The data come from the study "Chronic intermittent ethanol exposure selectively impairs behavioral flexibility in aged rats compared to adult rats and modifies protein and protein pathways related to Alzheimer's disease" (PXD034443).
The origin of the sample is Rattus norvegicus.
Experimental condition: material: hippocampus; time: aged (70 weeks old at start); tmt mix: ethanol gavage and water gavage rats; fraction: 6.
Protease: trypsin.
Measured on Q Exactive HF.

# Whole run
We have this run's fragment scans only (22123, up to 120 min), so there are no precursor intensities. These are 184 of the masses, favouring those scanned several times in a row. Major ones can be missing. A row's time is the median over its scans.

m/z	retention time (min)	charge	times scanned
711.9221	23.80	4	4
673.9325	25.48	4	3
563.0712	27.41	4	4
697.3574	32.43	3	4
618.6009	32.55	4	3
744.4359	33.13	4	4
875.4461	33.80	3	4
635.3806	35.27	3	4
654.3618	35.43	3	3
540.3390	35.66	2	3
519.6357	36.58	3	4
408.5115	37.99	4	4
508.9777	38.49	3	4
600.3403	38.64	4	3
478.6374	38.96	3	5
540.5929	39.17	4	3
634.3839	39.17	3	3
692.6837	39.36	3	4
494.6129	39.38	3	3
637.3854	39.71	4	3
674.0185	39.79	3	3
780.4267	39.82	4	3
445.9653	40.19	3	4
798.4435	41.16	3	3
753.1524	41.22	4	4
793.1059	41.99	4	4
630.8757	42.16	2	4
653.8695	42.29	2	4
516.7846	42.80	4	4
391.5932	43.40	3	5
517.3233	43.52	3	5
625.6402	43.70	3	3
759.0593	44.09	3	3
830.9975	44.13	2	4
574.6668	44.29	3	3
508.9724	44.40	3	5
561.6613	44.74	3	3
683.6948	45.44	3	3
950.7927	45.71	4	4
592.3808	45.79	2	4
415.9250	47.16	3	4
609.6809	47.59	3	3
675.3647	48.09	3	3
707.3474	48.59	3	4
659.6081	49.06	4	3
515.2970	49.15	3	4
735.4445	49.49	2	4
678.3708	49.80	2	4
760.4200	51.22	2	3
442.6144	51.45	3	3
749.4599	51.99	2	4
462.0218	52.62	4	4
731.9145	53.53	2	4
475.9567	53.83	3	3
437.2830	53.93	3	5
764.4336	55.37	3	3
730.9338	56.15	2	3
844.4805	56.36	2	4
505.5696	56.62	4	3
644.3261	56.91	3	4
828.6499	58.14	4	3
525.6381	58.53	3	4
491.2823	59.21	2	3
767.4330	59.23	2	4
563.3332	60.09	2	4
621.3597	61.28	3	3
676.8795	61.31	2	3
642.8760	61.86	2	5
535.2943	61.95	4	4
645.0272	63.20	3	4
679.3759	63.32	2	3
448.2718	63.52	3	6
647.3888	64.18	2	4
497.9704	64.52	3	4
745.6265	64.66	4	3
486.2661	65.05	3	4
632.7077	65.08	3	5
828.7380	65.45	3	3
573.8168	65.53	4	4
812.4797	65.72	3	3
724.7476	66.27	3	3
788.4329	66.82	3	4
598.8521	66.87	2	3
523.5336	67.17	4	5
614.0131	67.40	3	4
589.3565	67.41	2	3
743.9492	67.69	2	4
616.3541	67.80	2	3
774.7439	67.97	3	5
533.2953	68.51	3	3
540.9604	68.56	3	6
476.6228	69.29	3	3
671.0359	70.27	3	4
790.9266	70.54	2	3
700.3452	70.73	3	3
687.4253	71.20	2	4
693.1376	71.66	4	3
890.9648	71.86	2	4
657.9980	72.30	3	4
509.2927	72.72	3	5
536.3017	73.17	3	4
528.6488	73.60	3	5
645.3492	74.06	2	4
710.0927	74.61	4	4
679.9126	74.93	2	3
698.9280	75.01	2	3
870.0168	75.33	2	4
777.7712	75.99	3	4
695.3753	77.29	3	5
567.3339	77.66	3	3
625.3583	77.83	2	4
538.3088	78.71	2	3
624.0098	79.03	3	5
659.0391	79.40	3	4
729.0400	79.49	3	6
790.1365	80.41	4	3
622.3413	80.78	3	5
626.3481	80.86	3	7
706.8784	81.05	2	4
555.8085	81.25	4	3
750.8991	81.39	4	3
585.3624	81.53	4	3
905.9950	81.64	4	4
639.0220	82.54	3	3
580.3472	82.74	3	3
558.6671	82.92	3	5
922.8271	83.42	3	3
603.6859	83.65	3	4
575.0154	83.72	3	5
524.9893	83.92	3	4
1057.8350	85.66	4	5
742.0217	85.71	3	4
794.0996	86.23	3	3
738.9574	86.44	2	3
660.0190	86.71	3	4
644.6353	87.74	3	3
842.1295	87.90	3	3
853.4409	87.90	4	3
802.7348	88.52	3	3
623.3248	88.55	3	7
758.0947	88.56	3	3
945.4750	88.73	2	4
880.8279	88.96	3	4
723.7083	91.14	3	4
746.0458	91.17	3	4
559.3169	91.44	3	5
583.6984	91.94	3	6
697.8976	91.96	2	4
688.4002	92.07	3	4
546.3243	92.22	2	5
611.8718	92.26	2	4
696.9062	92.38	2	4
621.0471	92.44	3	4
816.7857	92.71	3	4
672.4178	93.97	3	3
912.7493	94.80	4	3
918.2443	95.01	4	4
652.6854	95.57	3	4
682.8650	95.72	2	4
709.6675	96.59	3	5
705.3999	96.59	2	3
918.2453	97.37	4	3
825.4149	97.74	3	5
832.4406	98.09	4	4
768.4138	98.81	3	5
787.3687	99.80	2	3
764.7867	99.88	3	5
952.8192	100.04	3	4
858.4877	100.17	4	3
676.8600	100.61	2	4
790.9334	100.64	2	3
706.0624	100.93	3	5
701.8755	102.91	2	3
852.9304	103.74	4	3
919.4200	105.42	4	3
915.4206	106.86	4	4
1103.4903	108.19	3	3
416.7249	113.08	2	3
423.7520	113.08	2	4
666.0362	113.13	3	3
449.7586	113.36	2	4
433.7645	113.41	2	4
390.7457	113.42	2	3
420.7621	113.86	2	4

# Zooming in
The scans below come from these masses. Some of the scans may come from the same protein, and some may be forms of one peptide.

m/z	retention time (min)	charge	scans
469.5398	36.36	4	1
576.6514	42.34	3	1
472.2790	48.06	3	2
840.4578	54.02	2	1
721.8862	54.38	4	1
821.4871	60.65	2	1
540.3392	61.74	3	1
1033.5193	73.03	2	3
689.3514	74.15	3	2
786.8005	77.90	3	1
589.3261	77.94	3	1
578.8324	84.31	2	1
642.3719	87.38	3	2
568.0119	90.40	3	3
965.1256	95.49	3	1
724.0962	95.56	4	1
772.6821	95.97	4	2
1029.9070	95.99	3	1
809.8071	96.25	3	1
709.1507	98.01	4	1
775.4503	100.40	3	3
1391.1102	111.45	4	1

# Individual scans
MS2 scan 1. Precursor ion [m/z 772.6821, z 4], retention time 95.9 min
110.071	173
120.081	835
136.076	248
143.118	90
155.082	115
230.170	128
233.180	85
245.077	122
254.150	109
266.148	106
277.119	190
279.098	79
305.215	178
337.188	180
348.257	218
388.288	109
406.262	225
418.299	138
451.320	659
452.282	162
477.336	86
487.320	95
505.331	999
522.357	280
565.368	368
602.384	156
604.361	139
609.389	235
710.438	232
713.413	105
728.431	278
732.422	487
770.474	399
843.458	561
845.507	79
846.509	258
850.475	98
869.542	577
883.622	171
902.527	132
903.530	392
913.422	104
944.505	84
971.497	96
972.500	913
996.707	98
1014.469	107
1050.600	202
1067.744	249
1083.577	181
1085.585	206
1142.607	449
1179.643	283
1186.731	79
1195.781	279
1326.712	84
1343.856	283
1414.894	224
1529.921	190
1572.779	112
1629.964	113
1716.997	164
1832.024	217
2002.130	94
Best match: [+304.2071]-FLYDELGLDSTDAFEALK[+304.2071]K[+304.2071]
How sure: very high
Also possible: none
From: Prolyl endopeptidase-like (Prepl, Q5HZA6)
Fragment matches:
110.071	173	?
120.081	835	imm(F)
136.076	248	imm(Y)
143.118	90	?
155.082	115	?
230.170	128	?
233.180	85	?
245.077	122	?
254.150	109	?
266.148	106	?
277.119	190	?
279.098	79	?
305.215	178	cleaved tag
337.188	180	?
348.257	218	?
388.288	109	?
406.262	225	?
418.299	138	?
451.320	659	y1+
452.282	162	b1+
477.336	86	?
487.320	95	?
505.331	999	?
522.357	280	?
565.368	368	b2+
602.384	156	?
604.361	139	?
609.389	235	?
710.438	232	?
713.413	105	?
728.431	278	b3+
732.422	487	?
770.474	399	?
843.458	561	b4+
845.507	79	?
846.509	258	?
850.475	98	?
869.542	577	?
883.622	171	y2+
902.527	132	?
903.530	392	?
913.422	104	?
944.505	84	a5+
971.497	96	?
972.500	913	b5+
996.707	98	y3+
1014.469	107	?
1050.600	202	?
1067.744	249	y4+
1083.577	181	?
1085.585	206	b6+
1142.607	449	b7+
1179.643	283	?
1186.731	79	?
1195.781	279	?
1326.712	84	?
1343.856	283	y6+
1414.894	224	y7+
1529.921	190	y8+
1572.779	112	?
1629.964	113	?
1716.997	164	?
1832.024	217	?
2002.130	94	?
Probably co-isolated: [+304.2071]-LGEQLGFEFFETSAK[+304.2071]/3 at m/z 771.09, with 522.357 y2+, 604.361 b3+, 609.389 y3+, 710.438 y4+, 732.422 b4+, 845.507 b5+, 902.527 b6+

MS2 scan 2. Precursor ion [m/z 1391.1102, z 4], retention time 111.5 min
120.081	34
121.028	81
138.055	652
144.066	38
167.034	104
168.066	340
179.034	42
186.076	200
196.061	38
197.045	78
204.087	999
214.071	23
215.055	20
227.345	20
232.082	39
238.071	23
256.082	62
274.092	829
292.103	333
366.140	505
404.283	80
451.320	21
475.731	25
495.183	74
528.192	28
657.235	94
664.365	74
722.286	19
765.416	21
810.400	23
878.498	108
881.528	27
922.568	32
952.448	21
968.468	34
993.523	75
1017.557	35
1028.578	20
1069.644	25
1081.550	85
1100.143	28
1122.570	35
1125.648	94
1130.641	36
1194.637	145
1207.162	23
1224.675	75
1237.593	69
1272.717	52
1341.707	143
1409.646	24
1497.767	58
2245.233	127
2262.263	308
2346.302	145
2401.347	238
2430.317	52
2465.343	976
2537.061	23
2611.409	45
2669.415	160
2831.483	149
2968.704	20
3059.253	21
Best match: [+304.2071]-M[+15.9949]TQESALIFPFLNK[+304.2071] carrying about 3298 Da of N-glycan of unsettled composition
How sure: high
Also possible: none
From: Cell adhesion molecule 3 (Cadm3, Q1WIM3)
Fragment matches:
120.081	34	imm(F)
121.028	81	?
138.055	652	ox HexNAc fragment
144.066	38	ox HexNAc fragment
167.034	104	?
168.066	340	ox HexNAc-2H2O
179.034	42	?
186.076	200	ox HexNAc-H2O
196.061	38	?
197.045	78	?
204.087	999	ox HexNAc
214.071	23	?
215.055	20	?
227.345	20	?
232.082	39	?
238.071	23	?
256.082	62	?
274.092	829	ox NeuAc-H2O
292.103	333	ox NeuAc
366.140	505	ox HexHexNAc
404.283	80	?
451.320	21	y1+
475.731	25	?
495.183	74	?
528.192	28	ox Hex2HexNAc
657.235	94	ox HexHexNAcNeuAc
664.365	74	?
722.286	19	?
765.416	21	?
810.400	23	b4+
878.498	108	?
881.528	27	?
922.568	32	y5+
952.448	21	?
968.468	34	b6+
993.523	75	?
1017.557	35	b7-CH4SO+
1028.578	20	?
1069.644	25	y6+
1081.550	85	b7+
1100.143	28	?
1122.570	35	?
1125.648	94	?
1130.641	36	b8-CH4SO+
1194.637	145	b8+
1207.162	23	?
1224.675	75	?
1237.593	69	?
1272.717	52	?
1341.707	143	b9+
1409.646	24	?
1497.767	58	?
2245.233	127	?
2262.263	308	?
2346.302	145	?
2401.347	238	?
2430.317	52	?
2465.343	976	?
2537.061	23	?
2611.409	45	?
2669.415	160	Y2+
2831.483	149	Y3+
2968.704	20	?
3059.253	21	?

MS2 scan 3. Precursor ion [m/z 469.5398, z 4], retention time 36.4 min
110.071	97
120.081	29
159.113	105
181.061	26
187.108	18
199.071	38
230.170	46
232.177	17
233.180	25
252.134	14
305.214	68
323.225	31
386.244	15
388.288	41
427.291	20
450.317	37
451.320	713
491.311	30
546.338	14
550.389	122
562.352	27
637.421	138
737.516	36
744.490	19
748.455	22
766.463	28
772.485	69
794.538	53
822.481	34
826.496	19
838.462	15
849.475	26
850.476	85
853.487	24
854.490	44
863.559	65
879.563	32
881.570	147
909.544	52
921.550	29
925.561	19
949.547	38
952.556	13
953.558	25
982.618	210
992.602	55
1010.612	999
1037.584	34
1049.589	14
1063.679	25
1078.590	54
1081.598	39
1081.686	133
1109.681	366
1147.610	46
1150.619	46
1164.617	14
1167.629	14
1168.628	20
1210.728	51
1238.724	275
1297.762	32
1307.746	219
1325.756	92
Best match: [+304.2071]-K[+304.2071]GSEVESVK[+304.2071]
How sure: very high
Also possible: none
From: cAMP-dependent protein kinase catalytic subunit beta (Prkacb, P68182)
Fragment matches:
110.071	97	?
120.081	29	?
159.113	105	internal SV-CO
181.061	26	?
187.108	18	internal SV
199.071	38	?
230.170	46	?
232.177	17	?
233.180	25	?
252.134	14	?
305.214	68	cleaved tag
323.225	31	?
386.244	15	?
388.288	41	?
427.291	20	?
450.317	37	?
451.320	713	y1+
491.311	30	?
546.338	14	b5-H2O++
550.389	122	y2+
562.352	27	?
637.421	138	y3+
737.516	36	b1+
744.490	19	?
748.455	22	y4-H2O+
766.463	28	y4+
772.485	69	?
794.538	53	b2+
822.481	34	?
826.496	19	?
838.462	15	?
849.475	26	?
850.476	85	?
853.487	24	?
854.490	44	?
863.559	65	b3-H2O+
879.563	32	?
881.570	147	b3+
909.544	52	?
921.550	29	?
925.561	19	?
949.547	38	?
952.556	13	?
953.558	25	?
982.618	210	a4+
992.602	55	b4-H2O+
1010.612	999	b4+
1037.584	34	?
1049.589	14	?
1063.679	25	?
1078.590	54	?
1081.598	39	y7+
1081.686	133	a5+
1109.681	366	b5+
1147.610	46	?
1150.619	46	?
1164.617	14	?
1167.629	14	?
1168.628	20	?
1210.728	51	a6+
1238.724	275	b6+
1297.762	32	a7+
1307.746	219	b7-H2O+
1325.756	92	b7+

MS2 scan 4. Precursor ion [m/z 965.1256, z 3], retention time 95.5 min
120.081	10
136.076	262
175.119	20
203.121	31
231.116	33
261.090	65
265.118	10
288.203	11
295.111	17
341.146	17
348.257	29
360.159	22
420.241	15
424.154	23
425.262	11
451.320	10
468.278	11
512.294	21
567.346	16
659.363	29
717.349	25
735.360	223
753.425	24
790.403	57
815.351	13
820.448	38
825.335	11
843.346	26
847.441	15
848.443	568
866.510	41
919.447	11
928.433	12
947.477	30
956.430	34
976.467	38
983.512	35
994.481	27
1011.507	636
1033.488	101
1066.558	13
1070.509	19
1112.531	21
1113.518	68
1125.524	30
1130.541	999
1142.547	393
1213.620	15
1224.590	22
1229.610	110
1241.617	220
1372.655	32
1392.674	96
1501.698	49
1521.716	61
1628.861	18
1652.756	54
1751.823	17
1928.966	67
Best match: [+304.2071]-DNSNLYMVMEYVPGGEMFSHLR
How sure: very high
Also possible: none
From: cAMP-dependent protein kinase catalytic subunit beta (Prkacb, P68182) (or a close relative)
Fragment matches:
120.081	10	imm(F)
136.076	262	imm(Y)
175.119	20	y1+
203.121	31	internal MV-CO
231.116	33	internal MV
261.090	65	internal ME
265.118	10	?
288.203	11	y2+
295.111	17	internal YM
341.146	17	internal PGGE
348.257	29	?
360.159	22	internal VME
420.241	15	b1+
424.154	23	internal MEY
425.262	11	y3+
451.320	10	?
468.278	11	?
512.294	21	y4+
567.346	16	?
659.363	29	y5+
717.349	25	b4-H2O+
735.360	223	b4+
753.425	24	?
790.403	57	y6+
815.351	13	?
820.448	38	a5+
825.335	11	?
843.346	26	?
847.441	15	?
848.443	568	b5+
866.510	41	?
919.447	11	y7+
928.433	12	?
947.477	30	?
956.430	34	?
976.467	38	y8+
983.512	35	a6+
994.481	27	b6-NH3+
1011.507	636	b6+
1033.488	101	y9+
1066.558	13	?
1070.509	19	?
1112.531	21	y10-H2O+
1113.518	68	y10-NH3+
1125.524	30	b7-NH3+
1130.541	999	y10+
1142.547	393	b7+
1213.620	15	a8+
1224.590	22	b8-NH3+
1229.610	110	y11+
1241.617	220	b8+
1372.655	32	b9+
1392.674	96	y12+
1501.698	49	b10+
1521.716	61	y13+
1628.861	18	?
1652.756	54	y14+
1751.823	17	y15+
1928.966	67	?

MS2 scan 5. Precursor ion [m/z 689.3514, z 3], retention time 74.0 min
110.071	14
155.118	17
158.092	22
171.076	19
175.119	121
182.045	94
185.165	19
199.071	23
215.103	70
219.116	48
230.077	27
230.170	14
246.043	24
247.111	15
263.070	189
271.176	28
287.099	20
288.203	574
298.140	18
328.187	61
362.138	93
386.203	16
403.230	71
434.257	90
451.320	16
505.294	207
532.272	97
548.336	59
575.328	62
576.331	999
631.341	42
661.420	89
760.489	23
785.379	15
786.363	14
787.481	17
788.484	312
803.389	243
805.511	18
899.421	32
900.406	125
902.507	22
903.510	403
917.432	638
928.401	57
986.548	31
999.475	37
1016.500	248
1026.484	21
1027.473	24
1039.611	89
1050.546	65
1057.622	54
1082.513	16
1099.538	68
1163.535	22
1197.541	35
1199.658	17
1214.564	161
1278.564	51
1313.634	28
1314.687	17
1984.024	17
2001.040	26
Best match: [+304.2071]-EAALVDM[+15.9949]VNDGVEDLR
How sure: very high
Also possible: none
From: Glutathione S-transferase P (Gstp1, P04906)
Fragment matches:
110.071	14	?
155.118	17	?
158.092	22	y1-NH3+
171.076	19	?
175.119	121	y1+
182.045	94	?
185.165	19	?
199.071	23	?
215.103	70	internal VD
219.116	48	internal M[+15.9949]V-CO
230.077	27	internal ND
230.170	14	?
246.043	24	?
247.111	15	internal M[+15.9949]V
263.070	189	internal DM[+15.9949]
271.176	28	y2-NH3+
287.099	20	internal NDG
288.203	574	y2+
298.140	18	?
328.187	61	internal LVD
362.138	93	internal VDM[+15.9949]
386.203	16	y3-NH3+
403.230	71	y3+
434.257	90	b1+
451.320	16	?
505.294	207	b2+
532.272	97	y4+
548.336	59	a3+
575.328	62	?
576.331	999	b3+
631.341	42	y5+
661.420	89	?
760.489	23	a5+
785.379	15	y7-H2O+
786.363	14	y7-NH3+
787.481	17	?
788.484	312	b5+
803.389	243	y7+
805.511	18	?
899.421	32	y8-H2O+
900.406	125	y8-NH3+
902.507	22	?
903.510	403	b6+
917.432	638	y8+
928.401	57	?
986.548	31	b7-CH4SO+
999.475	37	y9-NH3+
1016.500	248	y9+
1026.484	21	?
1027.473	24	?
1039.611	89	?
1050.546	65	b7+
1057.622	54	?
1082.513	16	?
1099.538	68	y10-CH4SO+
1163.535	22	y10+
1197.541	35	?
1199.658	17	b9-CH4SO+
1214.564	161	y11-CH4SO+
1278.564	51	y11+
1313.634	28	y12-CH4SO+
1314.687	17	b10-CH4SO+
1984.024	17	?
2001.040	26	?

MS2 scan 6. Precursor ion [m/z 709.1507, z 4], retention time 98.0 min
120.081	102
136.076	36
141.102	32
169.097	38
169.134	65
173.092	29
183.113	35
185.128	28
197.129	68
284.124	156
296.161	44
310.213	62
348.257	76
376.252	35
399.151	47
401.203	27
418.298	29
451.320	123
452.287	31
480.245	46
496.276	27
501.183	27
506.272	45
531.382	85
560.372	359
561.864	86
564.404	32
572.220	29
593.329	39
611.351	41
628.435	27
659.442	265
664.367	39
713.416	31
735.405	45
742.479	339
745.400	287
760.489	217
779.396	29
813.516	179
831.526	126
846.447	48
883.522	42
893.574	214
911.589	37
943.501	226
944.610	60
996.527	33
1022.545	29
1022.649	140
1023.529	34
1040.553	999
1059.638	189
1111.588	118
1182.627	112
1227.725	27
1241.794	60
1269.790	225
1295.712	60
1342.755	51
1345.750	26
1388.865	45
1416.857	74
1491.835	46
Best match: [+304.2071]-AALVTALDPADPVLAAPPTPAAPFSR
How sure: very high
Also possible: none
From: Apoptosis-associated tyrosine kinase (Aatk, A0ABK0M0C0)
Fragment matches:
120.081	102	imm(F)
136.076	36	?
141.102	32	internal PA-CO
169.097	38	internal PA
169.134	65	internal PV-CO
173.092	29	internal TA
183.113	35	?
185.128	28	internal AL
197.129	68	internal PV
284.124	156	internal DPA
296.161	44	internal PPT
310.213	62	internal PVL
348.257	76	a1+
376.252	35	b1+
399.151	47	internal DPAD
401.203	27	internal TALD
418.298	29	?
451.320	123	?
452.287	31	internal PVLAA
480.245	46	internal PADPV
496.276	27	?
501.183	27	?
506.272	45	y4+
531.382	85	?
560.372	359	b3+
561.864	86	?
564.404	32	?
572.220	29	?
593.329	39	internal PADPVL
611.351	41	?
628.435	27	?
659.442	265	b4+
664.367	39	?
713.416	31	?
735.405	45	?
742.479	339	b5-H2O+
745.400	287	y7+
760.489	217	b5+
779.396	29	?
813.516	179	b6-H2O+
831.526	126	b6+
846.447	48	y8+
883.522	42	?
893.574	214	?
911.589	37	?
943.501	226	y9+
944.610	60	b7+
996.527	33	?
1022.545	29	y10-H2O+
1022.649	140	?
1023.529	34	y10-NH3+
1040.553	999	y10+
1059.638	189	b8+
1111.588	118	y11+
1182.627	112	y12+
1227.725	27	b10+
1241.794	60	?
1269.790	225	?
1295.712	60	y13+
1342.755	51	b11+
1345.750	26	?
1388.865	45	?
1416.857	74	?
1491.835	46	y15+

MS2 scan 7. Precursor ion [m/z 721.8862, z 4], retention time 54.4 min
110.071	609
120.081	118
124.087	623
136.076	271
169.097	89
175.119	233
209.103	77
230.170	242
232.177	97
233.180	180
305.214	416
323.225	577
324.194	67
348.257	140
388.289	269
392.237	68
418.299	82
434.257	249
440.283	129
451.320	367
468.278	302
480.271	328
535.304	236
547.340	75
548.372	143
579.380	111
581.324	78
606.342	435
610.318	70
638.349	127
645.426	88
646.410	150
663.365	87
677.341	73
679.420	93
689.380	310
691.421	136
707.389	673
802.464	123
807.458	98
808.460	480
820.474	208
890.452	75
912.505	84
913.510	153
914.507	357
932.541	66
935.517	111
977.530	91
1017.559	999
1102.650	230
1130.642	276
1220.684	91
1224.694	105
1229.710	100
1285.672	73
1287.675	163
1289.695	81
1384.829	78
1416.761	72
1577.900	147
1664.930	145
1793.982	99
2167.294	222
Best match: [+304.2071]-ETATLNC[+57.0215]QSSGSK[+304.2071]PAAQLAWR
How sure: high
Also possible: none
From: Cell adhesion molecule 3 (Cadm3, Q1WIM3)
Fragment matches:
110.071	609	?
120.081	118	?
124.087	623	?
136.076	271	?
169.097	89	?
175.119	233	y1+
209.103	77	?
230.170	242	?
232.177	97	?
233.180	180	?
305.214	416	cleaved tag
323.225	577	?
324.194	67	?
348.257	140	?
388.289	269	?
392.237	68	?
418.299	82	?
434.257	249	b1+
440.283	129	?
451.320	367	?
468.278	302	?
480.271	328	?
535.304	236	b2+
547.340	75	?
548.372	143	?
579.380	111	?
581.324	78	?
606.342	435	b3+
610.318	70	?
638.349	127	?
645.426	88	?
646.410	150	?
663.365	87	?
677.341	73	?
679.420	93	?
689.380	310	b4-H2O+
691.421	136	?
707.389	673	b4+
802.464	123	b5-H2O+
807.458	98	?
808.460	480	?
820.474	208	b5+
890.452	75	?
912.505	84	y8+
913.510	153	?
914.507	357	?
932.541	66	?
935.517	111	?
977.530	91	?
1017.559	999	?
1102.650	230	?
1130.642	276	?
1220.684	91	?
1224.694	105	?
1229.710	100	?
1285.672	73	?
1287.675	163	?
1289.695	81	?
1384.829	78	?
1416.761	72	?
1577.900	147	?
1664.930	145	?
1793.982	99	?
2167.294	222	?

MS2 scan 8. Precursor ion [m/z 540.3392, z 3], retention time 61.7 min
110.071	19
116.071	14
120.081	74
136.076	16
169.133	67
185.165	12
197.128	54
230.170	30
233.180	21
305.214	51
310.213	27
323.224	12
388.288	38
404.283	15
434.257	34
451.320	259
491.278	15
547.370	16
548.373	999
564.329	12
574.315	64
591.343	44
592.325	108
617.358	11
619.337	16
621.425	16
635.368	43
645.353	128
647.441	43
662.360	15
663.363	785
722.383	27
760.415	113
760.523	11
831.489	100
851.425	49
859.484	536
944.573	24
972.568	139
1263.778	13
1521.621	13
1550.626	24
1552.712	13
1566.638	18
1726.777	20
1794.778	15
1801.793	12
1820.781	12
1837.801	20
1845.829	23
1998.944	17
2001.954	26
Best match: [+304.2071]-EGTAPVLVPK[+304.2071]
How sure: very high
Also possible: none
From: Voltage-dependent N-type calcium channel subunit alpha-1B (Cacna1b, Q02294)
Fragment matches:
110.071	19	?
116.071	14	?
120.081	74	?
136.076	16	?
169.133	67	internal PV-CO
185.165	12	?
197.128	54	internal PV
230.170	30	?
233.180	21	?
305.214	51	cleaved tag
310.213	27	internal PVL
323.224	12	?
388.288	38	?
404.283	15	?
434.257	34	b1+
451.320	259	y1+
491.278	15	b2+
547.370	16	?
548.373	999	y2+
564.329	12	a3+
574.315	64	b3-H2O+
591.343	44	?
592.325	108	b3+
617.358	11	?
619.337	16	?
621.425	16	?
635.368	43	a4+
645.353	128	b4-H2O+
647.441	43	y3+
662.360	15	?
663.363	785	b4+
722.383	27	?
760.415	113	b5+
760.523	11	y4+
831.489	100	a6+
851.425	49	?
859.484	536	b6+
944.573	24	a7+
972.568	139	b7+
1263.778	13	?
1521.621	13	?
1550.626	24	?
1552.712	13	?
1566.638	18	?
1726.777	20	?
1794.778	15	?
1801.793	12	?
1820.781	12	?
1837.801	20	?
1845.829	23	?
1998.944	17	?
2001.954	26	?

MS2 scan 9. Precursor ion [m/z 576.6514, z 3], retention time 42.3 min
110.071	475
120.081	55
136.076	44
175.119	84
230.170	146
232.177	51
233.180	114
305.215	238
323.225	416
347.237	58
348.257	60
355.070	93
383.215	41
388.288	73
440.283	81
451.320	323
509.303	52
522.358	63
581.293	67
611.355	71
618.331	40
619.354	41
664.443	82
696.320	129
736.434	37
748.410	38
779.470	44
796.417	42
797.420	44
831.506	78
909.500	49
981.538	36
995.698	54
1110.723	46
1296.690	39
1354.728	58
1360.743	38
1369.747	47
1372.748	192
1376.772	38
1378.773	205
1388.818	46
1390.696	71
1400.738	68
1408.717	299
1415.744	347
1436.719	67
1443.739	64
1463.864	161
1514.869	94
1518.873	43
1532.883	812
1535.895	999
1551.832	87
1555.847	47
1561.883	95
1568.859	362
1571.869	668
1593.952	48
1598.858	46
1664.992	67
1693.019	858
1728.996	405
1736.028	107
Best match: [+304.2071]-VGDYGLAHC[+57.0215]K[+304.2071]
How sure: high
Also possible: none
From: Apoptosis-associated tyrosine kinase (Aatk, A0ABK0M0C0)
Fragment matches:
110.071	475	imm(H)
120.081	55	?
136.076	44	imm(Y)
175.119	84	?
230.170	146	?
232.177	51	?
233.180	114	?
305.215	238	cleaved tag
323.225	416	?
347.237	58	?
348.257	60	?
355.070	93	?
383.215	41	?
388.288	73	?
440.283	81	?
451.320	323	y1+
509.303	52	?
522.358	63	?
581.293	67	?
611.355	71	y2+
618.331	40	?
619.354	41	?
664.443	82	?
696.320	129	?
736.434	37	?
748.410	38	y3+
779.470	44	?
796.417	42	b5+
797.420	44	?
831.506	78	?
909.500	49	b6+
981.538	36	?
995.698	54	?
1110.723	46	?
1296.690	39	?
1354.728	58	?
1360.743	38	?
1369.747	47	?
1372.748	192	?
1376.772	38	?
1378.773	205	?
1388.818	46	?
1390.696	71	?
1400.738	68	?
1408.717	299	?
1415.744	347	?
1436.719	67	?
1443.739	64	?
1463.864	161	?
1514.869	94	?
1518.873	43	?
1532.883	812	?
1535.895	999	?
1551.832	87	?
1555.847	47	?
1561.883	95	?
1568.859	362	?
1571.869	668	?
1593.952	48	?
1598.858	46	?
1664.992	67	?
1693.019	858	?
1728.996	405	?
1736.028	107	?

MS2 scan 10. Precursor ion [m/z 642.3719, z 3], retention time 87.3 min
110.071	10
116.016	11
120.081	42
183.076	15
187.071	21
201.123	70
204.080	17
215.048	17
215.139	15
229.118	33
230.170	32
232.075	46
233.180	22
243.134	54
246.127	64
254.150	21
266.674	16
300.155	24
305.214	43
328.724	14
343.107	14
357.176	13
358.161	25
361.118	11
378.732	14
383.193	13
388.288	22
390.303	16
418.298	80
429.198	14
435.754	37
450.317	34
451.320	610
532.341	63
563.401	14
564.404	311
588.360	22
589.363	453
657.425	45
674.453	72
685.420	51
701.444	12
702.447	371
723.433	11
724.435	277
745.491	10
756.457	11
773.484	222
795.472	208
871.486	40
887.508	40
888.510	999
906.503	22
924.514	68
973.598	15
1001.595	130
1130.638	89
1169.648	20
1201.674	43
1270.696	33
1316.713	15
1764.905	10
Best match: [+304.2071]-LNGLADLEAC[+57.0215]IK[+304.2071]
How sure: very high
Also possible: none
From: Prolyl endopeptidase-like (Prepl, Q5HZA6)
Fragment matches:
110.071	10	?
116.016	11	?
120.081	42	?
183.076	15	?
187.071	21	internal AD
201.123	70	internal DL-CO
204.080	17	internal AC[+57.0215]-CO
215.048	17	?
215.139	15	internal LE-CO
229.118	33	internal DL
230.170	32	?
232.075	46	internal AC[+57.0215]
233.180	22	?
243.134	54	internal LE
246.127	64	?
254.150	21	?
266.674	16	?
300.155	24	internal LAD
305.214	43	cleaved tag
328.724	14	?
343.107	14	internal EAC[+57.0215]-H2O
357.176	13	internal GLAD
358.161	25	internal DLE
361.118	11	internal EAC[+57.0215]
378.732	14	?
383.193	13	?
388.288	22	?
390.303	16	a1+
418.298	80	b1+
429.198	14	internal ADLE
435.754	37	?
450.317	34	?
451.320	610	y1+
532.341	63	b2+
563.401	14	?
564.404	311	y2+
588.360	22	?
589.363	453	b3+
657.425	45	?
674.453	72	a4+
685.420	51	b4-NH3+
701.444	12	?
702.447	371	b4+
723.433	11	?
724.435	277	y3+
745.491	10	a5+
756.457	11	b5-NH3+
773.484	222	b5+
795.472	208	y4+
871.486	40	b6-NH3+
887.508	40	?
888.510	999	b6+
906.503	22	y5-H2O+
924.514	68	y5+
973.598	15	a7+
1001.595	130	b7+
1130.638	89	b8+
1169.648	20	?
1201.674	43	b9+
1270.696	33	?
1316.713	15	?
1764.905	10	?

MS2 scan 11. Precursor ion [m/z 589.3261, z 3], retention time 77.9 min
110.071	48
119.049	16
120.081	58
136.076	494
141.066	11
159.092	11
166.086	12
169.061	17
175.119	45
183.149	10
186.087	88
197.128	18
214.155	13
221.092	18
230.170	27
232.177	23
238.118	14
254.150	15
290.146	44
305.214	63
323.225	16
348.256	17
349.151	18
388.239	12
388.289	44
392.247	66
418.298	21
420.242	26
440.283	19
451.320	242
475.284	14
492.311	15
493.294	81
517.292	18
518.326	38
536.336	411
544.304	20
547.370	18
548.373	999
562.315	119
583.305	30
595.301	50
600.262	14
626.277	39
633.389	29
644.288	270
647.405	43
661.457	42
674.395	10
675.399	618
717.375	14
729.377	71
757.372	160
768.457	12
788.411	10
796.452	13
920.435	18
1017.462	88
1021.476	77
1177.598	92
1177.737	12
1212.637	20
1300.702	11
Best match: [+304.2071]-STC[+47.9847]LYGQLPK[+304.2071]
How sure: high
Also possible: none
From: Glutathione S-transferase P (Gstp1, P04906)
Fragment matches:
110.071	48	?
119.049	16	?
120.081	58	?
136.076	494	imm(Y)
141.066	11	?
159.092	11	?
166.086	12	?
169.061	17	?
175.119	45	?
183.149	10	?
186.087	88	internal GQ
197.128	18	?
214.155	13	?
221.092	18	internal YG
230.170	27	?
232.177	23	?
238.118	14	?
254.150	15	?
290.146	44	?
305.214	63	cleaved tag
323.225	16	?
348.256	17	?
349.151	18	internal YGQ
388.239	12	?
388.289	44	?
392.247	66	b1+
418.298	21	?
420.242	26	?
440.283	19	?
451.320	242	y1+
475.284	14	b2-H2O+
492.311	15	?
493.294	81	b2+
517.292	18	?
518.326	38	?
536.336	411	?
544.304	20	?
547.370	18	?
548.373	999	y2+
562.315	119	?
583.305	30	?
595.301	50	?
600.262	14	?
626.277	39	b3-H2O+
633.389	29	?
644.288	270	b3+
647.405	43	?
661.457	42	y3+
674.395	10	?
675.399	618	?
717.375	14	?
729.377	71	a4+
757.372	160	b4+
768.457	12	?
788.411	10	?
796.452	13	?
920.435	18	b5+
1017.462	88	?
1021.476	77	?
1177.598	92	?
1177.737	12	?
1212.637	20	?
1300.702	11	?

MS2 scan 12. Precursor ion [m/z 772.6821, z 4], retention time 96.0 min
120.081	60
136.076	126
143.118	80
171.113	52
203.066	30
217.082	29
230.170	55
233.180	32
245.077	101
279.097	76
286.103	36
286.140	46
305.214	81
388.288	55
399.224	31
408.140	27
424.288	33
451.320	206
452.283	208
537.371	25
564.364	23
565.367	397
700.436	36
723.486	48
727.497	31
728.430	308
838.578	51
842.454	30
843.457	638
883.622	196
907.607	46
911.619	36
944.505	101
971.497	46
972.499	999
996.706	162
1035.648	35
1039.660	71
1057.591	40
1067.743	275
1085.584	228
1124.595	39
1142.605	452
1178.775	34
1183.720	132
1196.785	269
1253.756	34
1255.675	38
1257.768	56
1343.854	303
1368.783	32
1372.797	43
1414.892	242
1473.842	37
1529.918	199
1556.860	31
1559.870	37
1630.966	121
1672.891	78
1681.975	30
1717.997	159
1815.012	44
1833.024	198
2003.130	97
The same precursor as scan 1 and at about the same time. Shared peaks include that scan's b7+, y1+, y2+, y3+, y4+, y6+, y7+ and y8+.
Best match: [+304.2071]-FLYDELGLDSTDAFEALK[+304.2071]K[+304.2071]
How sure: very high
Also possible: none
From: Prolyl endopeptidase-like (Prepl, Q5HZA6)
Fragment matches:
120.081	60	imm(F)
136.076	126	imm(Y)
143.118	80	internal LG-CO
171.113	52	internal LG
203.066	30	internal DS
217.082	29	internal TD
230.170	55	?
233.180	32	?
245.077	101	internal DE
279.097	76	internal YD
286.103	36	?
286.140	46	internal GLD
305.214	81	cleaved tag
388.288	55	?
399.224	31	internal LGLD
408.140	27	internal YDE
424.288	33	a1+
451.320	206	y1+
452.283	208	b1+
537.371	25	a2+
564.364	23	?
565.367	397	b2+
700.436	36	a3+
723.486	48	?
727.497	31	?
728.430	308	b3+
838.578	51	?
842.454	30	?
843.457	638	b4+
883.622	196	y2+
907.607	46	?
911.619	36	?
944.505	101	a5+
971.497	46	?
972.499	999	b5+
996.706	162	y3+
1035.648	35	?
1039.660	71	?
1057.591	40	a6+
1067.743	275	y4+
1085.584	228	b6+
1124.595	39	b7-H2O+
1142.605	452	b7+
1178.775	34	y5-H2O+
1183.720	132	?
1196.785	269	y5+
1253.756	34	?
1255.675	38	?
1257.768	56	?
1343.854	303	y6+
1368.783	32	?
1372.797	43	?
1414.892	242	y7+
1473.842	37	?
1529.918	199	y8+
1556.860	31	?
1559.870	37	?
1630.966	121	y9+
1672.891	78	?
1681.975	30	?
1717.997	159	y10+
1815.012	44	y11-H2O+
1833.024	198	y11+
2003.130	97	y13+

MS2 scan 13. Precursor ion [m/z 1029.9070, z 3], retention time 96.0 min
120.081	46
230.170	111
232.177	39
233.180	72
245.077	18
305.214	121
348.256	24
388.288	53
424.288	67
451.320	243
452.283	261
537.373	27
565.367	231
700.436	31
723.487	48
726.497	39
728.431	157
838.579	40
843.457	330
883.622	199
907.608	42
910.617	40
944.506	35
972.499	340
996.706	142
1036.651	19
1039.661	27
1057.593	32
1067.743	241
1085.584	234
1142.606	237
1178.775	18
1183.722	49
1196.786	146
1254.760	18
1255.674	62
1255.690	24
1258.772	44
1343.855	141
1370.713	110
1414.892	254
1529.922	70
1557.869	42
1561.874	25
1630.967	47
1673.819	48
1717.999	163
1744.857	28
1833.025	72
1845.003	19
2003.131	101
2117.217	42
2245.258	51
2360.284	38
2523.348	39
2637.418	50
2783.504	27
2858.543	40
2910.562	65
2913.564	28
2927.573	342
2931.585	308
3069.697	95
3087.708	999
Same neutral mass as scan 1, at another charge and at about the same time. Shared peaks include scan 1's b7+, y1+, y2+, y3+, y4+, y6+, y7+ and y8+.
Best match: [+304.2071]-FLYDELGLDSTDAFEALK[+304.2071]K[+304.2071]
How sure: very high
Also possible: none
From: Prolyl endopeptidase-like (Prepl, Q5HZA6)
Fragment matches:
120.081	46	imm(F)
230.170	111	?
232.177	39	?
233.180	72	?
245.077	18	internal DE
305.214	121	cleaved tag
348.256	24	?
388.288	53	?
424.288	67	a1+
451.320	243	y1+
452.283	261	b1+
537.373	27	a2+
565.367	231	b2+
700.436	31	a3+
723.487	48	?
726.497	39	?
728.431	157	b3+
838.579	40	?
843.457	330	b4+
883.622	199	y2+
907.608	42	?
910.617	40	?
944.506	35	a5+
972.499	340	b5+
996.706	142	y3+
1036.651	19	?
1039.661	27	?
1057.593	32	a6+
1067.743	241	y4+
1085.584	234	b6+
1142.606	237	b7+
1178.775	18	y5-H2O+
1183.722	49	?
1196.786	146	y5+
1254.760	18	?
1255.674	62	?
1255.690	24	b8+
1258.772	44	?
1343.855	141	y6+
1370.713	110	b9+
1414.892	254	y7+
1529.922	70	y8+
1557.869	42	?
1561.874	25	?
1630.967	47	y9+
1673.819	48	b12+
1717.999	163	y10+
1744.857	28	b13+
1833.025	72	y11+
1845.003	19	?
2003.131	101	y13+
2117.217	42	?
2245.258	51	y15+
2360.284	38	y16+
2523.348	39	y17+
2637.418	50	?
2783.504	27	?
2858.543	40	?
2910.562	65	?
2913.564	28	?
2927.573	342	?
2931.585	308	?
3069.697	95	?
3087.708	999	p+

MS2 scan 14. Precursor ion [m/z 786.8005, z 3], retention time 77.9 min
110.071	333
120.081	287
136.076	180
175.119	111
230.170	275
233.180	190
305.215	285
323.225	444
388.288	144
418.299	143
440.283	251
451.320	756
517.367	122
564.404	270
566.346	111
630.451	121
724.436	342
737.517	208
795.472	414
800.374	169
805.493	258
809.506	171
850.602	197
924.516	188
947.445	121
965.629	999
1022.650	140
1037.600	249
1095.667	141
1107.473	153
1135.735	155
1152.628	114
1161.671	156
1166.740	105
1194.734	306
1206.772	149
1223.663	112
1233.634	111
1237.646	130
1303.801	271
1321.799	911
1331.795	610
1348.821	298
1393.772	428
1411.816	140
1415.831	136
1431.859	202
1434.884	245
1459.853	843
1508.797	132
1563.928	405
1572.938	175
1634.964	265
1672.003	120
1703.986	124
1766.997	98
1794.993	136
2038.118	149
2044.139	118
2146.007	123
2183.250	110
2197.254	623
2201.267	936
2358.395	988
Against scan 10, this peptide measures about 433.29 Da heavier. Recurring here: that scan's y1+, y2+, y3+, y4+ and y5+. Shifted by that mass: that scan's b2+ to 965.629 (b3+ here), b3+ to 1022.650 (b4+ here), b4+ to 1135.735 (b5+ here), b5+ to 1206.772 (b6+ here), b6+ to 1321.799 (b7+ here).
Best match: [+304.2071]-K[+304.2071]LN[+0.9840]GLADLEAC[+57.0215]IK[+304.2071]
How sure: very high
Also possible: none
From: Prolyl endopeptidase-like (Prepl, Q5HZA6)
Fragment matches:
110.071	333	?
120.081	287	?
136.076	180	?
175.119	111	?
230.170	275	?
233.180	190	?
305.215	285	cleaved tag
323.225	444	?
388.288	144	?
418.299	143	?
440.283	251	?
451.320	756	y1+
517.367	122	?
564.404	270	y2+
566.346	111	?
630.451	121	?
724.436	342	y3+
737.517	208	b1+
795.472	414	y4+
800.374	169	?
805.493	258	?
809.506	171	?
850.602	197	b2+
924.516	188	y5+
947.445	121	?
965.629	999	b3+
1022.650	140	b4+
1037.600	249	y6+
1095.667	141	?
1107.473	153	?
1135.735	155	b5+
1152.628	114	y7+
1161.671	156	?
1166.740	105	?
1194.734	306	?
1206.772	149	b6+
1223.663	112	y8+
1233.634	111	?
1237.646	130	?
1303.801	271	?
1321.799	911	b7+
1331.795	610	?
1348.821	298	?
1393.772	428	y10+
1411.816	140	?
1415.831	136	?
1431.859	202	?
1434.884	245	b8+
1459.853	843	?
1508.797	132	y11+
1563.928	405	b9+
1572.938	175	?
1634.964	265	b10+
1672.003	120	?
1703.986	124	?
1766.997	98	a11+
1794.993	136	b11+
2038.118	149	?
2044.139	118	?
2146.007	123	?
2183.250	110	?
2197.254	623	?
2201.267	936	?
2358.395	988	p+

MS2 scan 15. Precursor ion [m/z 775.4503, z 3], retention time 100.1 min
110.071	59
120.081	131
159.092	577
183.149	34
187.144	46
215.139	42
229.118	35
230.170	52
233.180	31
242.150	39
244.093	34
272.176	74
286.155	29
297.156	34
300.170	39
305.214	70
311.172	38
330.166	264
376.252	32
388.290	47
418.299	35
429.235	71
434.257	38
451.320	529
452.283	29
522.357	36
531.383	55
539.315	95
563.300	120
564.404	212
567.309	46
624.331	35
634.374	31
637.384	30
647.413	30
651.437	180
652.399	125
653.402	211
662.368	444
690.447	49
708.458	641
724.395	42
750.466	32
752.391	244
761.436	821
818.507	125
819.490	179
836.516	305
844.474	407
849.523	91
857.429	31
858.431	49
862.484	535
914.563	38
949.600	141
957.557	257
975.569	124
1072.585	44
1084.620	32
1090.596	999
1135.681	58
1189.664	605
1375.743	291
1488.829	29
Best match: [+304.2071]-EEVVTIDVWLQGSLK[+304.2071]
How sure: very high
Also possible: none
From: Glutathione S-transferase P (Gstp1, P04906)
Fragment matches:
110.071	59	?
120.081	131	?
159.092	577	imm(W)
183.149	34	?
187.144	46	internal TI-CO
215.139	42	internal TI
229.118	35	internal EV
230.170	52	?
233.180	31	?
242.150	39	internal LQ
244.093	34	?
272.176	74	internal WL-CO
286.155	29	internal VW
297.156	34	?
300.170	39	internal WL
305.214	70	cleaved tag
311.172	38	?
330.166	264	internal TID
376.252	32	?
388.290	47	?
418.299	35	?
429.235	71	internal EVVT
434.257	38	b1+
451.320	529	y1+
452.283	29	?
522.357	36	?
531.383	55	?
539.315	95	?
563.300	120	b2+
564.404	212	y2+
567.309	46	?
624.331	35	?
634.374	31	a3+
637.384	30	?
647.413	30	?
651.437	180	y3+
652.399	125	?
653.402	211	?
662.368	444	b3+
690.447	49	y4-H2O+
708.458	641	y4+
724.395	42	?
750.466	32	?
752.391	244	?
761.436	821	b4+
818.507	125	y5-H2O+
819.490	179	y5-NH3+
836.516	305	y5+
844.474	407	b5-H2O+
849.523	91	?
857.429	31	?
858.431	49	?
862.484	535	b5+
914.563	38	?
949.600	141	y6+
957.557	257	b6-H2O+
975.569	124	b6+
1072.585	44	b7-H2O+
1084.620	32	?
1090.596	999	b7+
1135.681	58	y7+
1189.664	605	b8+
1375.743	291	b9+
1488.829	29	b10+

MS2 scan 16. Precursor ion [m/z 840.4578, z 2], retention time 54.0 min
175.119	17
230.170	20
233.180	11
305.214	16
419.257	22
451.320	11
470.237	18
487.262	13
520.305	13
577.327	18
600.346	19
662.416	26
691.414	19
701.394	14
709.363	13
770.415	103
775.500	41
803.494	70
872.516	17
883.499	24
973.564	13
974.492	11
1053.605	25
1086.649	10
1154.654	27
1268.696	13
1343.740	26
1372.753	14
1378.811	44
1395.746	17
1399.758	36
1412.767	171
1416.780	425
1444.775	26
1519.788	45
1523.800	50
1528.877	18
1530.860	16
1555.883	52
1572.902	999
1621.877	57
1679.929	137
Best match: not identified

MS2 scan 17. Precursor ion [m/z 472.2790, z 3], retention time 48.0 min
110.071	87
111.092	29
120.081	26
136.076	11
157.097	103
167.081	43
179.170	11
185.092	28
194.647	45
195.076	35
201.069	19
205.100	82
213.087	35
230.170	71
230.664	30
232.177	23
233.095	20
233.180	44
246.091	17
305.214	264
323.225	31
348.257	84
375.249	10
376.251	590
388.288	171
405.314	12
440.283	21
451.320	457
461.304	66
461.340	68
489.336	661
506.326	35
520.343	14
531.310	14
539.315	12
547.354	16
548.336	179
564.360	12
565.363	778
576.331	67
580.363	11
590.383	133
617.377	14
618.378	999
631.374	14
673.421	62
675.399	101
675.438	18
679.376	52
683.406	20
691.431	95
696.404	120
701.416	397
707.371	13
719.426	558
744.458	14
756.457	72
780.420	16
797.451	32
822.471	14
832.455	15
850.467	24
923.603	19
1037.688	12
Best match: [+304.2071]-ALETMNK[+304.2071]
How sure: very high
Also possible: none
From: Myelin expression factor 2 (Myef2, A0A0G2K402)
Fragment matches:
110.071	87	?
111.092	29	?
120.081	26	?
136.076	11	?
157.097	103	?
167.081	43	?
179.170	11	?
185.092	28	?
194.647	45	?
195.076	35	?
201.069	19	?
205.100	82	internal TM-CO
213.087	35	?
230.170	71	?
230.664	30	?
232.177	23	?
233.095	20	internal TM
233.180	44	?
246.091	17	internal MN
305.214	264	cleaved tag
323.225	31	?
348.257	84	a1+
375.249	10	?
376.251	590	b1+
388.288	171	?
405.314	12	?
440.283	21	?
451.320	457	y1+
461.304	66	?
461.340	68	a2+
489.336	661	b2+
506.326	35	?
520.343	14	?
531.310	14	?
539.315	12	?
547.354	16	y2-H2O+
548.336	179	y2-NH3+
564.360	12	?
565.363	778	y2+
576.331	67	?
580.363	11	?
590.383	133	a3+
617.377	14	?
618.378	999	b3+
631.374	14	?
673.421	62	?
675.399	101	?
675.438	18	?
679.376	52	y3-NH3+
683.406	20	?
691.431	95	a4+
696.404	120	y3+
701.416	397	b4-H2O+
707.371	13	?
719.426	558	b4+
744.458	14	?
756.457	72	?
780.420	16	y4-NH3+
797.451	32	y4+
822.471	14	a5+
832.455	15	b5-H2O+
850.467	24	b5+
923.603	19	?
1037.688	12	?

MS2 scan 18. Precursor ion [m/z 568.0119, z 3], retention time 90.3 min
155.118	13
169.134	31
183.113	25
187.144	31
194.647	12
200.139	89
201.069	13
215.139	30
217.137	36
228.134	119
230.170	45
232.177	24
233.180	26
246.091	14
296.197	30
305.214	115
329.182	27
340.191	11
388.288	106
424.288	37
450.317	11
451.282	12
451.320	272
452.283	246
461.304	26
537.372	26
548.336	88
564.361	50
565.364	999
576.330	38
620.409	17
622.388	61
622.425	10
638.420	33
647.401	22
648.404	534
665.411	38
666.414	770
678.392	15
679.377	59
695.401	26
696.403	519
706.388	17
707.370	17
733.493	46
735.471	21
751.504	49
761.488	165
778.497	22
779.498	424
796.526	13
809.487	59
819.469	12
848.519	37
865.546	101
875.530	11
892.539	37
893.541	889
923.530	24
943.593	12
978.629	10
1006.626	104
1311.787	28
Best match: [+304.2071]-FLTLNIMNK[+304.2071]
How sure: very high
Also possible: none
From: Prolyl endopeptidase-like (Prepl, Q5HZA6)
Fragment matches:
155.118	13	?
169.134	31	?
183.113	25	?
187.144	31	internal LT-CO
194.647	12	?
200.139	89	internal LN-CO
201.069	13	?
215.139	30	internal LT
217.137	36	?
228.134	119	internal LN
230.170	45	?
232.177	24	?
233.180	26	?
246.091	14	internal MN
296.197	30	?
305.214	115	cleaved tag
329.182	27	internal TLN
340.191	11	y3-NH3++
388.288	106	?
424.288	37	a1+
450.317	11	?
451.282	12	?
451.320	272	y1+
452.283	246	b1+
461.304	26	?
537.372	26	a2+
548.336	88	y2-NH3+
564.361	50	?
565.364	999	b2+
576.330	38	?
620.409	17	?
622.388	61	?
622.425	10	?
638.420	33	a3+
647.401	22	?
648.404	534	b3-H2O+
665.411	38	?
666.414	770	b3+
678.392	15	y3-H2O+
679.377	59	y3-NH3+
695.401	26	?
696.403	519	y3+
706.388	17	?
707.370	17	?
733.493	46	?
735.471	21	?
751.504	49	a4+
761.488	165	b4-H2O+
778.497	22	?
779.498	424	b4+
796.526	13	?
809.487	59	y4+
819.469	12	?
848.519	37	?
865.546	101	a5+
875.530	11	b5-H2O+
892.539	37	?
893.541	889	b5+
923.530	24	y5+
943.593	12	?
978.629	10	a6+
1006.626	104	b6+
1311.787	28	?

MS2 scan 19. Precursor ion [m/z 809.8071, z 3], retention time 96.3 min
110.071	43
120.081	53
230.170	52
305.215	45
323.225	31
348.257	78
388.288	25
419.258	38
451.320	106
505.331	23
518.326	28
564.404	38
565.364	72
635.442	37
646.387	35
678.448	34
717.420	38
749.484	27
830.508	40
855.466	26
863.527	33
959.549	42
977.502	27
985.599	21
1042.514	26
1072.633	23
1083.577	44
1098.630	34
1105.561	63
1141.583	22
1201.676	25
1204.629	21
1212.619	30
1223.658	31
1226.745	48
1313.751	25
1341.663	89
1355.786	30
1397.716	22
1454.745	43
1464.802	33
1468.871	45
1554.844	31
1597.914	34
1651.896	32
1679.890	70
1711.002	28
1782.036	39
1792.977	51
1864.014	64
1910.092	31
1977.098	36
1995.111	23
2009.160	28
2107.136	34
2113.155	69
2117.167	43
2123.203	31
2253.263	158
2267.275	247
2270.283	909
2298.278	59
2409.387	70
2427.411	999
Best match: [+304.2071]-NVQALEIELQSQLALK[+304.2071] plus a sodium ion in place of a proton (+21.982 Da), site not determined
How sure: high
Also possible: none
From: Keratin, type I cytoskeletal 10 (KRT10, P13645, Homo sapiens) (or a close relative), a common contaminant
Fragment matches:
110.071	43	?
120.081	53	?
230.170	52	?
305.215	45	cleaved tag
323.225	31	?
348.257	78	?
388.288	25	?
419.258	38	b1+
451.320	106	y1+
505.331	23	?
518.326	28	b2+
564.404	38	y2+
565.364	72	?
635.442	37	y3+
646.387	35	b3+
678.448	34	?
717.420	38	b4+
749.484	27	?
830.508	40	b5+
855.466	26	?
863.527	33	?
959.549	42	b6+
977.502	27	?
985.599	21	?
1042.514	26	?
1072.633	23	b7+
1083.577	44	?
1098.630	34	?
1105.561	63	?
1141.583	22	?
1201.676	25	?
1204.629	21	?
1212.619	30	?
1223.658	31	b8+
1226.745	48	?
1313.751	25	?
1341.663	89	?
1355.786	30	y9+
1397.716	22	?
1454.745	43	?
1464.802	33	b10+
1468.871	45	y10+
1554.844	31	?
1597.914	34	y11+
1651.896	32	a12+
1679.890	70	b12+
1711.002	28	y12+
1782.036	39	y13+
1792.977	51	b13+
1864.014	64	b14+
1910.092	31	y14+
1977.098	36	b15+
1995.111	23	?
2009.160	28	y15+
2107.136	34	?
2113.155	69	?
2117.167	43	?
2123.203	31	?
2253.263	158	?
2267.275	247	?
2270.283	909	?
2298.278	59	?
2409.387	70	?
2427.411	999	p+

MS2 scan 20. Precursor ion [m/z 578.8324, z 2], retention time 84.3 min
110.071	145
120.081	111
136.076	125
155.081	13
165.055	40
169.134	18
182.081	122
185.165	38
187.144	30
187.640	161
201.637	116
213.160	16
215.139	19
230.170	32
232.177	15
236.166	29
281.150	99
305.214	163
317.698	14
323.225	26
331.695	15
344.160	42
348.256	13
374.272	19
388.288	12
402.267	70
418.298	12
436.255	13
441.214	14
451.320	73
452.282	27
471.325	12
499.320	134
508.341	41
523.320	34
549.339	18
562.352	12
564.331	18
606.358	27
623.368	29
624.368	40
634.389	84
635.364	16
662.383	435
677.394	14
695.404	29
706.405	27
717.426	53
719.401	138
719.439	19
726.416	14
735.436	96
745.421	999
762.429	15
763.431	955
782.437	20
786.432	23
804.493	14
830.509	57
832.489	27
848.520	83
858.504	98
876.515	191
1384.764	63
Best match: [+304.2071]-PPYTIVY
How sure: very high
Also possible: none
From: Glutathione S-transferase P (Gstp1, P04906)
Fragment matches:
110.071	145	?
120.081	111	?
136.076	125	imm(Y)
155.081	13	?
165.055	40	?
169.134	18	?
182.081	122	y1+
185.165	38	internal IV-CO
187.144	30	internal TI-CO
187.640	161	?
201.637	116	?
213.160	16	internal IV
215.139	19	internal TI
230.170	32	?
232.177	15	?
236.166	29	?
281.150	99	y2+
305.214	163	cleaved tag
317.698	14	?
323.225	26	?
331.695	15	?
344.160	42	?
348.256	13	?
374.272	19	a1+
388.288	12	?
402.267	70	b1+
418.298	12	?
436.255	13	?
441.214	14	?
451.320	73	?
452.282	27	?
471.325	12	a2+
499.320	134	b2+
508.341	41	?
523.320	34	?
549.339	18	?
562.352	12	?
564.331	18	?
606.358	27	?
623.368	29	?
624.368	40	?
634.389	84	a3+
635.364	16	?
662.383	435	b3+
677.394	14	?
695.404	29	?
706.405	27	?
717.426	53	?
719.401	138	?
719.439	19	?
726.416	14	?
735.436	96	a4+
745.421	999	b4-H2O+
762.429	15	?
763.431	955	b4+
782.437	20	?
786.432	23	?
804.493	14	?
830.509	57	?
832.489	27	?
848.520	83	a5+
858.504	98	b5-H2O+
876.515	191	b5+
1384.764	63	?

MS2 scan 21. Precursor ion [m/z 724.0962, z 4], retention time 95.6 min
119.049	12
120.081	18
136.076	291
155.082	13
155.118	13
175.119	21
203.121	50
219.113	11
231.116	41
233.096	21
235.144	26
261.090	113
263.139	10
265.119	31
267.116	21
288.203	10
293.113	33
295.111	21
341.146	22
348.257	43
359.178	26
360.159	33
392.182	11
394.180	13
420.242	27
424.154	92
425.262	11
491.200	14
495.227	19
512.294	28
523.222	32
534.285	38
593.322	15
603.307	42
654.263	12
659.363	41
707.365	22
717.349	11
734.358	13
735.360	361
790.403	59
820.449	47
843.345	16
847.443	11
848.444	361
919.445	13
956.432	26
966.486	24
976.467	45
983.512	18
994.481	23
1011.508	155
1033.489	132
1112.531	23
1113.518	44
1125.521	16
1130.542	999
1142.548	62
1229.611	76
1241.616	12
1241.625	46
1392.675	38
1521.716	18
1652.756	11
The same neutral mass as scan 4, in a different charge state and at about the same time. Recurring here: that scan's y7+, y8+, y9+, y10+, y11+, y12+, y13+ and y14+.
Best match: [+304.2071]-DNSNLYMVMEYVPGGEMFSHLR
How sure: very high
Also possible: none
From: cAMP-dependent protein kinase catalytic subunit beta (Prkacb, P68182) (or a close relative)
Fragment matches:
119.049	12	?
120.081	18	imm(F)
136.076	291	imm(Y)
155.082	13	internal PG
155.118	13	?
175.119	21	y1+
203.121	50	internal MV-CO
219.113	11	?
231.116	41	internal MV
233.096	21	internal ME-CO
235.144	26	internal YV-CO
261.090	113	internal ME
263.139	10	internal YV
265.119	31	internal EY-CO
267.116	21	internal YM-CO
288.203	10	y2+
293.113	33	internal EY
295.111	21	internal YM
341.146	22	internal PGGE
348.257	43	?
359.178	26	?
360.159	33	internal VME
392.182	11	internal EYV
394.180	13	internal YMV
420.242	27	b1+
424.154	92	internal MEY
425.262	11	y3+
491.200	14	internal MVME
495.227	19	?
512.294	28	y4+
523.222	32	internal VMEY
534.285	38	b2+
593.322	15	a3+
603.307	42	b3-H2O+
654.263	12	?
659.363	41	y5+
707.365	22	a4+
717.349	11	b4-H2O+
734.358	13	?
735.360	361	b4+
790.403	59	y6+
820.449	47	a5+
843.345	16	?
847.443	11	?
848.444	361	b5+
919.445	13	y7+
956.432	26	?
966.486	24	?
976.467	45	y8+
983.512	18	a6+
994.481	23	b6-NH3+
1011.508	155	b6+
1033.489	132	y9+
1112.531	23	y10-H2O+
1113.518	44	y10-NH3+
1125.521	16	b7-NH3+
1130.542	999	y10+
1142.548	62	b7+
1229.611	76	y11+
1241.616	12	b8+
1241.625	46	?
1392.675	38	y12+
1521.716	18	y13+
1652.756	11	y14+

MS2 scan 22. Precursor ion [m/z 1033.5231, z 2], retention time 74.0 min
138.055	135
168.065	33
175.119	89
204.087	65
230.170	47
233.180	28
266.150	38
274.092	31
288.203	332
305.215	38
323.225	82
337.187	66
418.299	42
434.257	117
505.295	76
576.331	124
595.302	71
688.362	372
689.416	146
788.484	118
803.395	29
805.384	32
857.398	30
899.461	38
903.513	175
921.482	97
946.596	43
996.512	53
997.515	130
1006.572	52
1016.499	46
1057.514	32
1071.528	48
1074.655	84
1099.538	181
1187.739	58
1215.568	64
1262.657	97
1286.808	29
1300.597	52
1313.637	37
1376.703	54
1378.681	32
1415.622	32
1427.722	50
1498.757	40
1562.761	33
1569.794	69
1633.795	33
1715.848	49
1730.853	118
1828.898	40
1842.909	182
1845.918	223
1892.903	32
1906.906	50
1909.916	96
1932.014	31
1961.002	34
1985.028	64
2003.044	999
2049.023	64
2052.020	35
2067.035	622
The same neutral mass as scan 5, in a different charge state and at about the same time. Recurring here: that scan's b2+, b3+, b5+, b6+, y1+, y2+, y7+ and y9+.
Best match: [+304.2071]-EAALVDM[+15.9949]VNDGVEDLR
How sure: very high
Also possible: none
From: Glutathione S-transferase P (Gstp1, P04906)
Fragment matches:
138.055	135	?
168.065	33	?
175.119	89	y1+
204.087	65	?
230.170	47	?
233.180	28	?
266.150	38	?
274.092	31	?
288.203	332	y2+
305.215	38	cleaved tag
323.225	82	?
337.187	66	?
418.299	42	?
434.257	117	b1+
505.295	76	b2+
576.331	124	b3+
595.302	71	?
688.362	372	y6+
689.416	146	b4+
788.484	118	b5+
803.395	29	y7+
805.384	32	?
857.398	30	?
899.461	38	?
903.513	175	b6+
921.482	97	?
946.596	43	?
996.512	53	?
997.515	130	?
1006.572	52	?
1016.499	46	y9+
1057.514	32	?
1071.528	48	?
1074.655	84	?
1099.538	181	y10-CH4SO+
1187.739	58	?
1215.568	64	?
1262.657	97	?
1286.808	29	?
1300.597	52	?
1313.637	37	y12-CH4SO+
1376.703	54	?
1378.681	32	b10+
1415.622	32	?
1427.722	50	?
1498.757	40	?
1562.761	33	?
1569.794	69	?
1633.795	33	?
1715.848	49	?
1730.853	118	?
1828.898	40	?
1842.909	182	?
1845.918	223	?
1892.903	32	?
1906.906	50	?
1909.916	96	?
1932.014	31	?
1961.002	34	?
1985.028	64	?
2003.044	999	?
2049.023	64	?
2052.020	35	?
2067.035	622	?

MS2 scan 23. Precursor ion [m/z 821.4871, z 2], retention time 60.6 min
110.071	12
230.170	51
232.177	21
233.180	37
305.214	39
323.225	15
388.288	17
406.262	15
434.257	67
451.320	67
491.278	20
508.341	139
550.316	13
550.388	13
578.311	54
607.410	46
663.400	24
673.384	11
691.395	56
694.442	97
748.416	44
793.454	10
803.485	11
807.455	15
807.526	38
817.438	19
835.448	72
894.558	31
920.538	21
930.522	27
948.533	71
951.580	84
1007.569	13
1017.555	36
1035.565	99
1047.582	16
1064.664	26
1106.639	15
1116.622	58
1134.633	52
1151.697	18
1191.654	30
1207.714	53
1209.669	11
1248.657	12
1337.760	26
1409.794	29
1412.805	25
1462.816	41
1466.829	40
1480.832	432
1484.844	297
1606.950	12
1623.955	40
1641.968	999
Best match: [+304.2071]-EGSLGSLSVGK[+304.2071]
How sure: very high
Also possible: none
From: Coiled-coil domain containing 136 (Ccdc136, D4AAR7)
Fragment matches:
110.071	12	?
230.170	51	?
232.177	21	?
233.180	37	?
305.214	39	cleaved tag
323.225	15	?
388.288	17	?
406.262	15	a1+
434.257	67	b1+
451.320	67	y1+
491.278	20	b2+
508.341	139	y2+
550.316	13	a3+
550.388	13	?
578.311	54	b3+
607.410	46	y3+
663.400	24	a4+
673.384	11	b4-H2O+
691.395	56	b4+
694.442	97	y4+
748.416	44	b5+
793.454	10	?
803.485	11	?
807.455	15	a6+
807.526	38	y5+
817.438	19	b6-H2O+
835.448	72	b6+
894.558	31	y6+
920.538	21	a7+
930.522	27	b7-H2O+
948.533	71	b7+
951.580	84	y7+
1007.569	13	a8+
1017.555	36	b8-H2O+
1035.565	99	b8+
1047.582	16	?
1064.664	26	y8+
1106.639	15	a9+
1116.622	58	b9-H2O+
1134.633	52	b9+
1151.697	18	y9+
1191.654	30	b10+
1207.714	53	?
1209.669	11	?
1248.657	12	?
1337.760	26	?
1409.794	29	?
1412.805	25	?
1462.816	41	?
1466.829	40	?
1480.832	432	?
1484.844	297	?
1606.950	12	?
1623.955	40	?
1641.968	999	p+

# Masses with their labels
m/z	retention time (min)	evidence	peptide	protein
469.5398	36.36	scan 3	[+304.2071]-K[+304.2071]GSEVESVK[+304.2071]	Prkacb
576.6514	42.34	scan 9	[+304.2071]-VGDYGLAHC[+57.0215]K[+304.2071]	Aatk
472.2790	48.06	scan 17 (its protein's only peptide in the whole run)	[+304.2071]-ALETMNK[+304.2071]	Myef2 (rests on one peptide)
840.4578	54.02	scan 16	not assigned	-
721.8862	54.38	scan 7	[+304.2071]-ETATLNC[+57.0215]QSSGSK[+304.2071]PAAQLAWR	Cadm3
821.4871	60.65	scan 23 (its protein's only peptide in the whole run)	[+304.2071]-EGSLGSLSVGK[+304.2071]	Ccdc136 (rests on one peptide)
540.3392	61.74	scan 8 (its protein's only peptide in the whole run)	[+304.2071]-EGTAPVLVPK[+304.2071]	Cacna1b (rests on one peptide)
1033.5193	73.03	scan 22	[+304.2071]-EAALVDM[+15.9949]VNDGVEDLR	Gstp1
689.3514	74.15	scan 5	[+304.2071]-EAALVDM[+15.9949]VNDGVEDLR	Gstp1
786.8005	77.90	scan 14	[+304.2071]-K[+304.2071]LN[+0.9840]GLADLEAC[+57.0215]IK[+304.2071]	Prepl
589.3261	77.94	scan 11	[+304.2071]-STC[+47.9847]LYGQLPK[+304.2071]	Gstp1
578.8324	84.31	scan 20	[+304.2071]-PPYTIVY	Gstp1
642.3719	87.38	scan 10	[+304.2071]-LNGLADLEAC[+57.0215]IK[+304.2071]	Prepl
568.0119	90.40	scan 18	[+304.2071]-FLTLNIMNK[+304.2071]	Prepl
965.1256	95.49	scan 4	[+304.2071]-DNSNLYMVMEYVPGGEMFSHLR	Prkacb (or a close relative)
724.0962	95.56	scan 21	[+304.2071]-DNSNLYMVMEYVPGGEMFSHLR	Prkacb (or a close relative)
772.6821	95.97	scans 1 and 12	[+304.2071]-FLYDELGLDSTDAFEALK[+304.2071]K[+304.2071]	Prepl
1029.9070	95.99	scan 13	[+304.2071]-FLYDELGLDSTDAFEALK[+304.2071]K[+304.2071]	Prepl
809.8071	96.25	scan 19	[+304.2071]-NVQALEIELQSQLALK[+304.2071] plus a sodium ion in place of a proton (+21.982 Da), site not determined	KRT10 of Homo sapiens (or a close relative), a contaminant
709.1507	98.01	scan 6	[+304.2071]-AALVTALDPADPVLAAPPTPAAPFSR	Aatk
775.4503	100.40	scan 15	[+304.2071]-EEVVTIDVWLQGSLK[+304.2071]	Gstp1
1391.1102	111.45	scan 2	[+304.2071]-M[+15.9949]TQESALIFPFLNK[+304.2071] carrying about 3298 Da of N-glycan of unsettled composition	Cadm3

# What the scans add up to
- Scans 1, 10, 12, 13, 14 and 18: 4 peptides of Prolyl endopeptidase-like (Prepl, Q5HZA6). These scans cover residues 263-271, 527-539 and 704-722 of its 726 residues.
- Scans 2 and 7: 2 peptides of Cell adhesion molecule 3 (Cadm3, Q1WIM3). These scans cover residues 144-164 and 276-289 of its 396 residues.
- Scans 3, 4 and 21: 2 peptides of cAMP-dependent protein kinase catalytic subunit beta (Prkacb, P68182). These scans cover residues 9-17 and 113-134 of its 351 residues. 1 of the peptides could also come from a close relative.
- Scans 5, 11, 15, 20 and 22: 4 peptides of Glutathione S-transferase P (Gstp1, P04906). These scans cover residues 2-8, 31-55 and 86-101 of its 210 residues.
- Scans 6 and 9: 2 peptides of Apoptosis-associated tyrosine kinase (Aatk, A0ABK0M0C0). These scans cover residues 279-288 and 1307-1332 of its 1400 residues.